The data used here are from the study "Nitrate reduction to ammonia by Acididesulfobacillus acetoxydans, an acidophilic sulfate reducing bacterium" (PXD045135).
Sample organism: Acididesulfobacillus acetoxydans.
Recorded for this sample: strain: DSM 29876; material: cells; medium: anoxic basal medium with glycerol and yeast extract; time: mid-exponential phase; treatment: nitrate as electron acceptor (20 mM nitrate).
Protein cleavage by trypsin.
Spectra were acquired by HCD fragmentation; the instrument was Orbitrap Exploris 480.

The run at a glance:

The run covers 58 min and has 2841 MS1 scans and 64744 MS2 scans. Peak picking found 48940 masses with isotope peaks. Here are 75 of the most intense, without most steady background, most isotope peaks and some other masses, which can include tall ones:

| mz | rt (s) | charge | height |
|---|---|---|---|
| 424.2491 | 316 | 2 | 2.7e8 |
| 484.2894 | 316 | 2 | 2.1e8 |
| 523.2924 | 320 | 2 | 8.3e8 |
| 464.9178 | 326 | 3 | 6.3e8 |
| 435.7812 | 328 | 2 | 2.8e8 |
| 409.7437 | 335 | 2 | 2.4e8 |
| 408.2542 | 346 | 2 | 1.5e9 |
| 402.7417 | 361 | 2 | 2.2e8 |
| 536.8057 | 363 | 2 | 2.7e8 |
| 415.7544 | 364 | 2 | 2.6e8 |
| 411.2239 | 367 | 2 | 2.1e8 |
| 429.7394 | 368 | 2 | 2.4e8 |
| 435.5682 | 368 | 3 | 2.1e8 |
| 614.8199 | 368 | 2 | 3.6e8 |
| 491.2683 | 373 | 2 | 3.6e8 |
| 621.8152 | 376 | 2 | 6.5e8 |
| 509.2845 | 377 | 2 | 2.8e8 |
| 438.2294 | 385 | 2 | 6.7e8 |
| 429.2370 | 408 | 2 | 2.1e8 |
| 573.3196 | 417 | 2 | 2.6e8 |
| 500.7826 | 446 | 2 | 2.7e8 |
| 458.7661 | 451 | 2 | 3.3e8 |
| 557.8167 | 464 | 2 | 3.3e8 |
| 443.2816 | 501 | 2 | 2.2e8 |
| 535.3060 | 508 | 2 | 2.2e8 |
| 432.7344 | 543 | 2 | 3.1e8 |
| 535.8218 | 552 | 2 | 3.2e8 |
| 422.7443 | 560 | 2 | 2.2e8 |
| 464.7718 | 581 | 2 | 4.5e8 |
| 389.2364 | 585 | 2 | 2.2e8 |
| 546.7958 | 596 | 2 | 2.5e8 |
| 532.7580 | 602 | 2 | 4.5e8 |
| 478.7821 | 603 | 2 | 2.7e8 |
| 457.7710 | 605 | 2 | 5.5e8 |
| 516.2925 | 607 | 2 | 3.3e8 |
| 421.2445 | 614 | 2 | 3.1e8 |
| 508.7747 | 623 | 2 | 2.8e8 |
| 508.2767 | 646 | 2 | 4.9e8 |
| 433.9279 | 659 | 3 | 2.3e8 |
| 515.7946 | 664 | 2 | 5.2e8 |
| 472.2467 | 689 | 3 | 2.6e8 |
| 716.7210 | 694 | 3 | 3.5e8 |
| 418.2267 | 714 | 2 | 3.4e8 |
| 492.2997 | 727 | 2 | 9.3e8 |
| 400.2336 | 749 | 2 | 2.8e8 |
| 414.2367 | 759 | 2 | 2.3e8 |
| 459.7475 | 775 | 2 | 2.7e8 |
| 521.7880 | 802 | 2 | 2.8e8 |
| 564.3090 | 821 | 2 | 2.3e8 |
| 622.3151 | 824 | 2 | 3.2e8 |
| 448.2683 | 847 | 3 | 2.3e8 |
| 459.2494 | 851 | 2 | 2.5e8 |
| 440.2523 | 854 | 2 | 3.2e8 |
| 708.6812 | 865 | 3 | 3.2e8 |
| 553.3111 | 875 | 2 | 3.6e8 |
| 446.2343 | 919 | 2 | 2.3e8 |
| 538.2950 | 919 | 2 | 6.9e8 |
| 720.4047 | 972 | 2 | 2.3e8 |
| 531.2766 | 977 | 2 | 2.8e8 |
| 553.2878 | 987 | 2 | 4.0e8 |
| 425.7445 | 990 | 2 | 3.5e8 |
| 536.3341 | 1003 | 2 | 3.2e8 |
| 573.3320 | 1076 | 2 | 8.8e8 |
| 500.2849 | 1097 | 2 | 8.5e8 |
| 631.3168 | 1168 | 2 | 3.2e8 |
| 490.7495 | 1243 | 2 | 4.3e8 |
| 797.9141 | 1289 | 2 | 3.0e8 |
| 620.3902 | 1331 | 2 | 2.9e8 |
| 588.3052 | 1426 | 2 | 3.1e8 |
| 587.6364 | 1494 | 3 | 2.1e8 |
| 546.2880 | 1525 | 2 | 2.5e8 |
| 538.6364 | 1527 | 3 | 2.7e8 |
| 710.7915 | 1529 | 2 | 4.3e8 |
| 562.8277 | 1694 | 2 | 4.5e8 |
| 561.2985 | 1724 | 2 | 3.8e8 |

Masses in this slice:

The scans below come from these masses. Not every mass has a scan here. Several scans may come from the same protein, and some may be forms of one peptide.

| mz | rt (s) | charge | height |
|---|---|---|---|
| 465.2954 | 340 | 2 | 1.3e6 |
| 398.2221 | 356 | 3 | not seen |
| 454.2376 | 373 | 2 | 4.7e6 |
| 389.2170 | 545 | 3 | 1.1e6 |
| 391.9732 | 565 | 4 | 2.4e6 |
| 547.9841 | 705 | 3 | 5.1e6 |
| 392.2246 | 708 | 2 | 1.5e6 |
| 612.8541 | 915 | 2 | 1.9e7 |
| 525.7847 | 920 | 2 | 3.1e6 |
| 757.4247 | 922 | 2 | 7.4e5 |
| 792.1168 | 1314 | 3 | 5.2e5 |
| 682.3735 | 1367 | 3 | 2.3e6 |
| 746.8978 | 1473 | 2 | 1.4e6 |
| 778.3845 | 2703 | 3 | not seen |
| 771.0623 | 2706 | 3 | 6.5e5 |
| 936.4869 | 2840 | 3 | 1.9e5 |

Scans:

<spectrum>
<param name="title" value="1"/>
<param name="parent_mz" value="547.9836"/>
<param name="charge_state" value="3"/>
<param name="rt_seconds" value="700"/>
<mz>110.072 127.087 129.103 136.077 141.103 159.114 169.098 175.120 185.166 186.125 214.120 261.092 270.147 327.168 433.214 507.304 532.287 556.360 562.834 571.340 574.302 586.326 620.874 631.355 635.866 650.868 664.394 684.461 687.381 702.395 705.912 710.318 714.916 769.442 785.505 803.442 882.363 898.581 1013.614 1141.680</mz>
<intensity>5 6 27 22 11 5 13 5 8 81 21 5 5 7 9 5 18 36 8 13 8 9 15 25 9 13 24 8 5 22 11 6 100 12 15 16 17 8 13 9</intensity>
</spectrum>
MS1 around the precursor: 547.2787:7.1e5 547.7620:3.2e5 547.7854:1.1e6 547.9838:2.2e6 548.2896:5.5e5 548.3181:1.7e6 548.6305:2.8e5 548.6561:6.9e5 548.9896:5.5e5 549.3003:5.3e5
Match: NVTSVQDLTKPGVRK (near certain)
From: Molybdate-binding periplasmic protein (DEACI_0084, A0A8S0WDQ9)
Fragment assignments:
ion	m/z
y(1)-18	129.103
a(2)	186.125
b(2)	214.120
y(9)(2+)	507.304
y(5)	556.360
y(10)-17(2+)	562.834
y(10)(2+)	571.340
y(11)(2+)	620.874
y(12)(2+)	664.394
y(6)	684.461
y(13)-18(2+)	705.912
y(13)(2+)	714.916
y(7)	785.505
y(8)	898.581
y(9)	1013.614
y(10)	1141.680

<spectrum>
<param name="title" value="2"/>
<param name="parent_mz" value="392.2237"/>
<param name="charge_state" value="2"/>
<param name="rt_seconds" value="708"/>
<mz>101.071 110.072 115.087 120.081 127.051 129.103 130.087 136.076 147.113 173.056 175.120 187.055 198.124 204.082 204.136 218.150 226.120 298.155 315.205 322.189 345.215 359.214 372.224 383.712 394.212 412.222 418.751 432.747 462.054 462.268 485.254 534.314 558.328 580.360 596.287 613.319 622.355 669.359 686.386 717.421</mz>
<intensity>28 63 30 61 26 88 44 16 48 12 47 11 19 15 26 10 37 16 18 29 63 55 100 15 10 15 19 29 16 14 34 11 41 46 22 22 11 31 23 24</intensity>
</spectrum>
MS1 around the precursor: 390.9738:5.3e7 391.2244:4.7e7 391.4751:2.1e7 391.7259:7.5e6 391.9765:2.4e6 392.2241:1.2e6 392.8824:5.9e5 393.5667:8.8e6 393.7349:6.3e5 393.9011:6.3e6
Match: PQSVPAGK (near certain)
From: Molybdate-binding periplasmic protein (DEACI_0084, A0A8S0WDQ9)
Fragment assignments:
ion	m/z
imm(Q)	101.071
y(1)-18	129.103
y(1)-17	130.087
y(1)	147.113
a(2)	198.124
y(2)	204.136
b(2)	226.120
y(4)	372.224
prec-17(2+)	383.712
b(4)-18	394.212
b(4)	412.222
y(6)	558.328
y(7)-17	669.359
y(7)	686.386

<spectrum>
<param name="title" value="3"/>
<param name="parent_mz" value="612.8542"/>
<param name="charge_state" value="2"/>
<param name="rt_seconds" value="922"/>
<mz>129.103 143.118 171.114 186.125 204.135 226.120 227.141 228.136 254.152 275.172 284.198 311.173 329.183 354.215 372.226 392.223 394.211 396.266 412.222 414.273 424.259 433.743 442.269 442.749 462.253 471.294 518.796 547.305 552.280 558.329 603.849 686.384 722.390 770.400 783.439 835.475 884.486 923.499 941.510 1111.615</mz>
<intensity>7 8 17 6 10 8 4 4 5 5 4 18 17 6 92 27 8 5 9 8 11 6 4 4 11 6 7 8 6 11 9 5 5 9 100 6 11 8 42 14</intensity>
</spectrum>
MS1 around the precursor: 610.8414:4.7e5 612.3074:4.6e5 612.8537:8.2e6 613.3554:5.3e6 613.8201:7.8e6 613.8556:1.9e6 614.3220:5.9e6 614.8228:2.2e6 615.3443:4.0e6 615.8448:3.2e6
Relative to scan 2, this peptide measures about 441.26 Da heavier. Shared peaks include scan 2's y(2), y(4), y(6) and y(7).
Match: IGIGTPQSVPAGK (near certain)
From: Molybdate-binding periplasmic protein (DEACI_0084, A0A8S0WDQ9)
Fragment assignments:
ion	m/z
y(1)-18	129.103
a(2)	143.118
b(2)	171.114
y(2)-18	186.125
y(2)	204.135
internal PQ	226.120
internal GIG	228.136
y(3)	275.172
b(3)	284.198
internal GIGT	329.183
y(4)-18	354.215
y(4)	372.226
y(8)(2+)	392.223
internal PQSV	412.222
a(5)	414.273
b(5)-18	424.259
y(9)-18(2+)	433.743
b(5)	442.269
y(9)(2+)	442.749
y(10)-18(2+)	462.253
y(5)	471.294
y(11)-18(2+)	518.796
y(12)-18(2+)	547.305
y(6)	558.329
prec-18(2+)	603.849
y(7)	686.384
y(8)	783.439
b(9)-18	835.475
y(9)	884.486
y(10)-18	923.499
y(10)	941.510
y(12)	1111.615

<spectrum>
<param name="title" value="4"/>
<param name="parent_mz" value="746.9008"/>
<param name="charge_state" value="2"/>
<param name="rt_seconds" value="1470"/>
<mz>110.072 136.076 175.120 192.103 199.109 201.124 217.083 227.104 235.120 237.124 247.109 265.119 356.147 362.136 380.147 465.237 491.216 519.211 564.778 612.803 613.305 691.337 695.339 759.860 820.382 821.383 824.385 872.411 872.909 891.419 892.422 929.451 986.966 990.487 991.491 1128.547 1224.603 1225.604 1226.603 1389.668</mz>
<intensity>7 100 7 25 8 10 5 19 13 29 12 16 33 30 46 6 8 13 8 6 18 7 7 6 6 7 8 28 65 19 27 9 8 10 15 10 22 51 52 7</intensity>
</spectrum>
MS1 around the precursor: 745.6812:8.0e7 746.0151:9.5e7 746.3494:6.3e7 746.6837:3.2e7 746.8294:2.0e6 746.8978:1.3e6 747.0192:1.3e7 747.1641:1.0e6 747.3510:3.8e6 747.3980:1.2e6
Match: FLESPQGQQIFAK (toss-up)
From: Molybdate-binding periplasmic protein (DEACI_0084, A0A8S0WDQ9), if the peptide is right
Fragment assignments:
ion	m/z
y(2)-17	201.124
b(10)	1128.547
Probable second peptide in the scan: YTDLPEEYPHVAEFHTMR (3+), giving y(1) 175.120, b(2) 265.119, b(3) 380.147, y(5) 691.337, y(6) 820.382, y(7) 891.419, y(8) 990.487

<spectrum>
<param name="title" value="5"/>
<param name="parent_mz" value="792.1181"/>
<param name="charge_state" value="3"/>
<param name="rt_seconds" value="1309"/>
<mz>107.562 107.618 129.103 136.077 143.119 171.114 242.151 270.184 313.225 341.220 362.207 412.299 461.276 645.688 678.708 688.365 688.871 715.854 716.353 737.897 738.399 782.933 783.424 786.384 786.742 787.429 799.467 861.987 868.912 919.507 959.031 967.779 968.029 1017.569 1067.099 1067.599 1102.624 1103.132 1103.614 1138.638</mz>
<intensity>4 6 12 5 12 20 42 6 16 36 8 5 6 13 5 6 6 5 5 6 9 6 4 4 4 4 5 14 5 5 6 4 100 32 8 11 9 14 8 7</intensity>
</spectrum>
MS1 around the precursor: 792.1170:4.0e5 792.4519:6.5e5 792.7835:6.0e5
Match: VAAVVPDSAHRPIVYPAAVVAGSK (very likely)
From: Molybdate-binding periplasmic protein (DEACI_0084, A0A8S0WDQ9)
Fragment assignments:
ion	m/z
y(1)-18	129.103
imm(Y)	136.077
a(2)	143.119
b(2)	171.114
b(3)	242.151
internal AVV	270.184
a(4)	313.225
b(4)	341.220
y(4)	362.207
y(5)	461.276
y(9)	799.467
y(17)(2+)	861.987
y(18)(2+)	919.507
y(19)-18(2+)	959.031
y(19)(2+)	968.029
y(20)(2+)	1017.569
y(21)(2+)	1067.099
y(21)(2+) isotope	1067.599
y(22)(2+)	1102.624
y(22)(2+) isotope	1103.132
b(11)	1103.614

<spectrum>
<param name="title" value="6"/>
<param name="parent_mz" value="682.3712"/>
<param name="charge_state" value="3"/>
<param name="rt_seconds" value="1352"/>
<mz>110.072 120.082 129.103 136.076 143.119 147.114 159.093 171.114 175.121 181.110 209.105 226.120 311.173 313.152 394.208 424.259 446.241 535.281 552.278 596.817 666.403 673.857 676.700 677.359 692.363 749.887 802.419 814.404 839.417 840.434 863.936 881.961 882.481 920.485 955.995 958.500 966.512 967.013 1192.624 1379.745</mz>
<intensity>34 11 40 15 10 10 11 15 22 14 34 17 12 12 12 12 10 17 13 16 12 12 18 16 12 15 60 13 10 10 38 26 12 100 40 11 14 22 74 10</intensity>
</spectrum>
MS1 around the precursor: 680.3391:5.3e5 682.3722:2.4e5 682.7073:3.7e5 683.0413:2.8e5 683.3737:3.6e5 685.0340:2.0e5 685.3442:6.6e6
Compared with scan 3, the neutral mass is about 820.40 Da heavier. Recurring here: scan 3's b(2). Shifted by that mass, divided by the ion's charge: that scan's y(4) to 1192.624 (y(11) here), y(8)(2+) to 802.419 (y(15)(2+) here).
Match: IGIGTPQSVPAGKYAEESLK (very likely)
From: Molybdate-binding periplasmic protein (DEACI_0084, A0A8S0WDQ9)
Fragment assignments:
ion	m/z
y(1)-18	129.103
imm(Y)	136.076
a(2)	143.119
y(1)	147.114
b(2)	171.114
internal PAG	226.120
internal PQS	313.152
b(5)-18	424.259
y(11)(2+)	596.817
prec-17(3+)	676.700
y(15)(2+)	802.419
y(7)	839.417
y(19)(2+)	966.512
y(19)(2+) isotope	967.013
y(11)	1192.624

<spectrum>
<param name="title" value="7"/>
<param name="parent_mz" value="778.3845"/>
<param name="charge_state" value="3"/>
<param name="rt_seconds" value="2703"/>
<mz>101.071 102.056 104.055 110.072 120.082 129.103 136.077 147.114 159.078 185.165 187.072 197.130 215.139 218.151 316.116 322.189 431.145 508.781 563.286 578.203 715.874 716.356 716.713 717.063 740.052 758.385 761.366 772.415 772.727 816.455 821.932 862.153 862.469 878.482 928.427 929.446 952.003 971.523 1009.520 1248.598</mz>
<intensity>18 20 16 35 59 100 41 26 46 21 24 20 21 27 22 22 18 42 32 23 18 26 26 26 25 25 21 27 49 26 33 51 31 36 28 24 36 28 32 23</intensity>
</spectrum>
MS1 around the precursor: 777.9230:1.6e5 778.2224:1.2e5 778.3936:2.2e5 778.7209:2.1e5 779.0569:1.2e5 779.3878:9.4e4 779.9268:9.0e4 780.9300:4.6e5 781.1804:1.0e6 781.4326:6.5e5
Match: DAEDFLKFLESPQGQQIFAK with a sodium ion in place of a proton (+21.982 Da) (unlocalised) (toss-up)
From: Molybdate-binding periplasmic protein (DEACI_0084, A0A8S0WDQ9), if the peptide is right
Fragment assignments:
ion	m/z
imm(Q)	101.071
imm(E)	102.056
imm(F)	120.082
y(1)-18	129.103
y(1)	147.114
a(2)	159.078
b(2)	187.072
y(2)	218.151
b(3)	316.116
b(4)	431.145
y(9)(2+)	508.781
b(5)	578.203
y(14)(2+)	821.932
y(15)(2+)	878.482
b(16)(2+)	928.427
y(16)(2+)	952.003
y(17)(2+)	1009.520

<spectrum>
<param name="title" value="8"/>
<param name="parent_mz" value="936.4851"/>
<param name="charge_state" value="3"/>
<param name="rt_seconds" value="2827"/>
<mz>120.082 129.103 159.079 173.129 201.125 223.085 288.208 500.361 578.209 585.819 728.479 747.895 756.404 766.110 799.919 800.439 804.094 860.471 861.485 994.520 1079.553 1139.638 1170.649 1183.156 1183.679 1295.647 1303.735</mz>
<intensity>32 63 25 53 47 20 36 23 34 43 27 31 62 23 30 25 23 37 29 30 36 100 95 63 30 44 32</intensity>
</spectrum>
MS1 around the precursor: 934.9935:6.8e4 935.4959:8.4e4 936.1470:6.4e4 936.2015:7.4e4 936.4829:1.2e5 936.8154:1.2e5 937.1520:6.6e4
Match: DAEDFLKFLESPQGQQIFAKYGFK isolated at M+1 (very likely)
From: Molybdate-binding periplasmic protein (DEACI_0084, A0A8S0WDQ9)
Fragment assignments:
ion	m/z
imm(F)	120.082
y(1)-18	129.103
a(2)	159.079
b(5)	578.209
y(13)-17(2+)	747.895
y(13)(2+)	756.404
y(14)(2+)	799.919
y(7)	860.471
y(17)(2+)	994.520
b(9)	1079.553

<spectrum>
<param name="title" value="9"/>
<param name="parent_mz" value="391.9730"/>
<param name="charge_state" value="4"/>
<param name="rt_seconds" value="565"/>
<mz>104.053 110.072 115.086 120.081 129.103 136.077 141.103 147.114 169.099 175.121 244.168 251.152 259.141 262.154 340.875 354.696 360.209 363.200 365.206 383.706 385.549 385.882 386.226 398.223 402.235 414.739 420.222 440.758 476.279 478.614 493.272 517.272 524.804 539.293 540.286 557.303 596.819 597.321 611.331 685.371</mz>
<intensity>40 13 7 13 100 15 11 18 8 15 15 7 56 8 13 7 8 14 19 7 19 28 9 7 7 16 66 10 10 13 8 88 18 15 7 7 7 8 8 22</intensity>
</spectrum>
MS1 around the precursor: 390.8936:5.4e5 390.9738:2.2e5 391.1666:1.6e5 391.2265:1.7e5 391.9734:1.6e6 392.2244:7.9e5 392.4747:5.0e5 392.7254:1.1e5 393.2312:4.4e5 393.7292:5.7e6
Match: MKLHELKPAPGSTR (near certain)
From: Large ribosomal subunit protein uL15 (rplO, A0A8S0X3J8)
Fragment assignments:
ion	m/z
imm(M)	104.053
imm(H)	110.072
internal PA-28	141.103
internal PA	169.099
y(1)	175.121
internal LH	251.152
y(5)(2+)	259.141
y(3)	363.200
y(11)(3+)	398.223
y(4)	420.222
b(7)(2+)	440.758
y(13)(3+)	478.614
y(5)	517.272
b(9)(2+)	524.804
y(11)(2+)	596.819
y(11)(2+) isotope	597.321
y(7)	685.371

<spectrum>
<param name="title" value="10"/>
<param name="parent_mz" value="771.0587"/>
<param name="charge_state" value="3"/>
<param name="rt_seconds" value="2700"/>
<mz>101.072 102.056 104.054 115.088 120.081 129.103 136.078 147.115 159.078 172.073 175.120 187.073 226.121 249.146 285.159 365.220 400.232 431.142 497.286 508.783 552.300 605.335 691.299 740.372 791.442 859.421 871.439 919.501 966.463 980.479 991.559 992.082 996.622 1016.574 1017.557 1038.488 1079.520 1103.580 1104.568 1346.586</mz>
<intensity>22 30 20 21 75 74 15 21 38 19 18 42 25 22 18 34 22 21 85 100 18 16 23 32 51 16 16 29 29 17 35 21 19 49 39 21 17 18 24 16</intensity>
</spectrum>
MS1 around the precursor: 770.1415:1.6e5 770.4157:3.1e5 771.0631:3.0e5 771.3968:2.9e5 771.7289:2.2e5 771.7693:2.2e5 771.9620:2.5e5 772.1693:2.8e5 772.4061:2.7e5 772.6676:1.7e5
Match: DAEDFLKFLESPQGQQIFAK (near certain)
From: Molybdate-binding periplasmic protein (DEACI_0084, A0A8S0WDQ9)
Fragment assignments:
ion	m/z
imm(Q)	101.072
imm(E)	102.056
imm(F)	120.081
y(1)-18	129.103
y(1)	147.115
a(2)	159.078
b(2)	187.073
internal PQ	226.121
y(3)	365.220
b(4)	431.142
y(9)(2+)	508.783
y(10)(2+)	552.300
b(6)	691.299
y(7)	791.442
y(8)	919.501
b(8)	966.463
y(9)	1016.574
y(10)	1103.580
Probable second peptide in the scan: TREGNDLWNEMKESGVIDKMSMVFGQMNEPPGAR (5+), giving y(1) 175.120, y(4) 400.232, y(5) 497.286, y(7) 740.372, b(11) 1346.586

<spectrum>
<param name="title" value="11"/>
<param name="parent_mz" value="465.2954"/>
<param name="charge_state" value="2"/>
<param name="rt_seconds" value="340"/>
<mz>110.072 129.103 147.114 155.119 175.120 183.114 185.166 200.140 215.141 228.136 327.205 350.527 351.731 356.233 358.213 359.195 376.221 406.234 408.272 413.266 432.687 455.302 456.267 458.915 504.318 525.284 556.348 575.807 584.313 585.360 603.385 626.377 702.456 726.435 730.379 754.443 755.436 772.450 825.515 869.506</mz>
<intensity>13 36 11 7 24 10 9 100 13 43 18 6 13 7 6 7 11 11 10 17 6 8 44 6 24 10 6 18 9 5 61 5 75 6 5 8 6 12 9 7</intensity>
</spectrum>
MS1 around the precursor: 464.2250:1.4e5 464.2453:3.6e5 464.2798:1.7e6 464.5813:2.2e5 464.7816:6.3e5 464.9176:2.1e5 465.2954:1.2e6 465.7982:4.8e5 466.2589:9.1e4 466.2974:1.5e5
Match: NLVVKQTK (very likely)
From: Molybdate-binding periplasmic protein (DEACI_0084, A0A8S0WDQ9)
Fragment assignments:
ion	m/z
y(1)-18	129.103
y(1)	147.114
a(2)	200.140
b(2)	228.136
b(3)	327.205
y(6)(2+)	351.731
internal VKQ	356.233
y(3)-18	358.213
y(3)-17	359.195
y(3)	376.221
y(7)(2+)	408.272
internal VVKQ	455.302
y(4)	504.318
y(5)	603.385
y(6)	702.456

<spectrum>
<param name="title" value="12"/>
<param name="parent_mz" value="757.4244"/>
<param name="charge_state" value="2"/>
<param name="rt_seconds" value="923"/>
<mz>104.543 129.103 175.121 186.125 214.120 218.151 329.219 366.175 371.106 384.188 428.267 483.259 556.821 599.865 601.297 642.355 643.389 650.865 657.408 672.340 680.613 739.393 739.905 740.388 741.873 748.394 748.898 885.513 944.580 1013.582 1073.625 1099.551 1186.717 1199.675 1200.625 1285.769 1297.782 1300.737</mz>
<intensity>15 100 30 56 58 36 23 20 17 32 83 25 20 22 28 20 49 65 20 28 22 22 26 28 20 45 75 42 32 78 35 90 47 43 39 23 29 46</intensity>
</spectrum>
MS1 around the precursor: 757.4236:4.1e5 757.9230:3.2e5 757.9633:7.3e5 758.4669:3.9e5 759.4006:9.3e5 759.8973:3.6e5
Against scan 1, this peptide measures about 128.09 Da lighter. The peaks in common include scan 1's b(2). Moved by the same mass, divided by the ion's charge: that scan's y(5) to 428.267 (y(4) here), y(7) to 657.408 (y(6) here), y(9) to 885.513 (y(8) here), y(10) to 1013.582 (y(9) here), y(11)(2+) to 556.821 (y(10)(2+) here).
Match: NVTSVQDLTKPGVR (near certain)
From: Molybdate-binding periplasmic protein (DEACI_0084, A0A8S0WDQ9)
Fragment assignments:
ion	m/z
y(1)	175.121
a(2)	186.125
b(2)	214.120
b(4)-18	384.188
y(4)	428.267
b(5)-18	483.259
y(10)(2+)	556.821
y(12)-17(2+)	642.355
y(12)(2+)	650.865
y(6)	657.408
prec-17(2+)	748.898
y(8)	885.513
y(9)	1013.582
y(11)	1199.675
y(12)	1300.737
Probable second peptide in the scan: TKVLEKDVTLAVAK (2+), giving y(2) 218.151, b(3) 329.219, y(9) 944.580, y(10) 1073.625, y(11) 1186.717, b(12) 1297.782

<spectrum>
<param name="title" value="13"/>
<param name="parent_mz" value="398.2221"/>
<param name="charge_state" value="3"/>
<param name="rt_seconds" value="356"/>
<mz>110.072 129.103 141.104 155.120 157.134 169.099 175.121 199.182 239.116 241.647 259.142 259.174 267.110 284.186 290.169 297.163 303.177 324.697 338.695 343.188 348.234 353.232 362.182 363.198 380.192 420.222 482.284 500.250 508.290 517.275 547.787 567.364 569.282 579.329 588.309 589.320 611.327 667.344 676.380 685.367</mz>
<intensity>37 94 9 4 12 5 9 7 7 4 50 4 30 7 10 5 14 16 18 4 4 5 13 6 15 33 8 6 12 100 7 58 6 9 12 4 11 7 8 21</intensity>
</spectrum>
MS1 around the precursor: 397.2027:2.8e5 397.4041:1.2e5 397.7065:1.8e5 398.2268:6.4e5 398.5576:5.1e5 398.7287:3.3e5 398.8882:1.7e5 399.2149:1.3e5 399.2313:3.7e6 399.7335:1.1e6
Relative to scan 9, this peptide measures about 372.22 Da lighter. The peaks in common include that scan's y(1), y(3), y(4), y(5), y(5)(2+) and y(7). Moved by the same mass, divided by the ion's charge: that scan's b(9)(2+) to 338.695 (b(6)(2+) here).
Match: HELKPAPGSTR (near certain)
From: Large ribosomal subunit protein uL15 (rplO, A0A8S0X3J8)
Fragment assignments:
ion	m/z
imm(H)	110.072
internal PA-28	141.104
internal PA	169.099
y(1)	175.121
a(2)	239.116
y(5)(2+)	259.142
b(2)	267.110
b(5)(2+)	303.177
b(6)(2+)	338.695
y(7)(2+)	343.188
b(3)-18	362.182
y(3)	363.198
b(3)	380.192
y(4)	420.222
y(5)-17	500.250
b(4)	508.290
y(5)	517.275
y(6)	588.309
y(7)-18	667.344
b(6)	676.380
y(7)	685.367

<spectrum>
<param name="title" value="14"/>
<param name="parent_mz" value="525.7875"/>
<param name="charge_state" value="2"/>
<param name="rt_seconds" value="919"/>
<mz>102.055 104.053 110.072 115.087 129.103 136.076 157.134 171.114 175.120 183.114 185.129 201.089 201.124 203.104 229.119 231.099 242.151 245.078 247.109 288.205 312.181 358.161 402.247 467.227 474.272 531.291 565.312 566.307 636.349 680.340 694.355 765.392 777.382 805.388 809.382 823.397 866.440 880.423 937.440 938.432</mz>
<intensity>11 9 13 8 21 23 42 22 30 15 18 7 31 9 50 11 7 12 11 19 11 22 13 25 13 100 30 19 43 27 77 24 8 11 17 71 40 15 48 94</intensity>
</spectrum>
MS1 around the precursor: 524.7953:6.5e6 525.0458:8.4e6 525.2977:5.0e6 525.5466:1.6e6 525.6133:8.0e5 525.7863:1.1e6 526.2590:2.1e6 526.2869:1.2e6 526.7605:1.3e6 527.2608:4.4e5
Match: ALTEAYAVGR (near certain)
From: G5 domain protein (DEACI_0788, A0A8S0VYA3)
Fragment assignments:
ion	m/z
imm(E)	102.055
imm(Y)	136.076
a(2)	157.134
y(1)	175.120
b(2)	185.129
y(4)	402.247
y(5)	565.312
y(6)	636.349
y(7)	765.392
y(8)	866.440
Probable second peptide in the scan: LDEYGGELR (2+), giving b(2) 229.119, y(2) 288.205, b(3) 358.161, y(4) 474.272, y(5) 531.291, y(6) 694.355, y(7) 823.397, y(8) 938.432

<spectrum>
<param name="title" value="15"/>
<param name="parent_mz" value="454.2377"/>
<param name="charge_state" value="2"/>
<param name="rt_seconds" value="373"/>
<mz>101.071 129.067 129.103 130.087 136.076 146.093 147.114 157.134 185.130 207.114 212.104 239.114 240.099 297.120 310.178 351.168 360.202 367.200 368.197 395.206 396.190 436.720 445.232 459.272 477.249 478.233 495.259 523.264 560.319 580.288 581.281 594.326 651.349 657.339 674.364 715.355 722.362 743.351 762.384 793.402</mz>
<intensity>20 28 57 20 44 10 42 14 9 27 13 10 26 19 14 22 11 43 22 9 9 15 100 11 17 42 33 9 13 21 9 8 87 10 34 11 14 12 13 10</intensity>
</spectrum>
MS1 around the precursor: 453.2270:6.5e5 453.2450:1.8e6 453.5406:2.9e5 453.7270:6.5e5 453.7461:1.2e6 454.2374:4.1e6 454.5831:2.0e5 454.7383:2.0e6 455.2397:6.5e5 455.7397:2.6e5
Match: QQGVQGYK (near certain)
From: G5 domain protein (DEACI_0788, A0A8S0VYA3)
Fragment assignments:
ion	m/z
a(1)	101.071
y(1)-18	129.103
y(1)-17	130.087
imm(Y)	136.076
y(1)	147.114
b(2)-18	239.114
b(2)-17	240.099
b(3)-17	297.120
y(2)	310.178
y(3)	367.200
b(4)-18	395.206
b(4)-17	396.190
prec-18(2+)	445.232
y(4)-18	477.249
y(4)-17	478.233
y(4)	495.259
b(5)-18	523.264
b(6)-18	580.288
y(5)	594.326
y(6)	651.349
b(7)-18	743.351
y(7)-17	762.384

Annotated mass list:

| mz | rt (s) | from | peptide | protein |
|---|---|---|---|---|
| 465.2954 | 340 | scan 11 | NLVVKQTK | Molybdate-binding periplasmic protein (A0A8S0WDQ9) |
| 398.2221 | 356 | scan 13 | HELKPAPGSTR | rplO |
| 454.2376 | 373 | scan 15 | QQGVQGYK | G5 domain protein (A0A8S0VYA3) |
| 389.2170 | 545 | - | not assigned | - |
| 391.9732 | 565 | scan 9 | MKLHELKPAPGSTR | rplO |
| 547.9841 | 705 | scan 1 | NVTSVQDLTKPGVRK | Molybdate-binding periplasmic protein (A0A8S0WDQ9) |
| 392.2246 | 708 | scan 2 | PQSVPAGK | Molybdate-binding periplasmic protein (A0A8S0WDQ9) |
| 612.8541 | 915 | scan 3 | IGIGTPQSVPAGK | Molybdate-binding periplasmic protein (A0A8S0WDQ9) |
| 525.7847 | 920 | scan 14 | ALTEAYAVGR | G5 domain protein (A0A8S0VYA3) |
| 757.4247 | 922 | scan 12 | NVTSVQDLTKPGVR | Molybdate-binding periplasmic protein (A0A8S0WDQ9) |
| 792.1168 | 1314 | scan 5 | VAAVVPDSAHRPIVYPAAVVAGSK | Molybdate-binding periplasmic protein (A0A8S0WDQ9) |
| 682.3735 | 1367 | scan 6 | IGIGTPQSVPAGKYAEESLK | Molybdate-binding periplasmic protein (A0A8S0WDQ9) |
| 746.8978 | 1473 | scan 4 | FLESPQGQQIFAK (uncertain) | Molybdate-binding periplasmic protein (A0A8S0WDQ9), if the peptide is right |
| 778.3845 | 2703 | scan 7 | DAEDFLKFLESPQGQQIFAK with a sodium ion in place of a proton (+21.982 Da) (unlocalised) (only a guess) | Molybdate-binding periplasmic protein (A0A8S0WDQ9), if the peptide is right |
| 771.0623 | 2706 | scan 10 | DAEDFLKFLESPQGQQIFAK | Molybdate-binding periplasmic protein (A0A8S0WDQ9) |
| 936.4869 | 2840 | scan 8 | DAEDFLKFLESPQGQQIFAKYGFK isolated at M+1 | Molybdate-binding periplasmic protein (A0A8S0WDQ9) |

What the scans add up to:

- Scans 1, 2, 3, 5, 6, 8, 10, 11 and 12: 9 peptides of Molybdate-binding periplasmic protein (DEACI_0084, A0A8S0WDQ9). These scans cover residues 118-125, 143-177, 227-250 and 254-277 of its 280 residues. Scans 4 and 7 may belong here too.
- Scans 9 and 13: 2 peptides of Large ribosomal subunit protein uL15 (rplO, A0A8S0X3J8). These scans cover residues 1-14 of its 147 residues.
- Scans 14 and 15: 2 peptides of G5 domain protein (DEACI_0788, A0A8S0VYA3). These scans cover residues 149-158 and 455-462 of its 502 residues.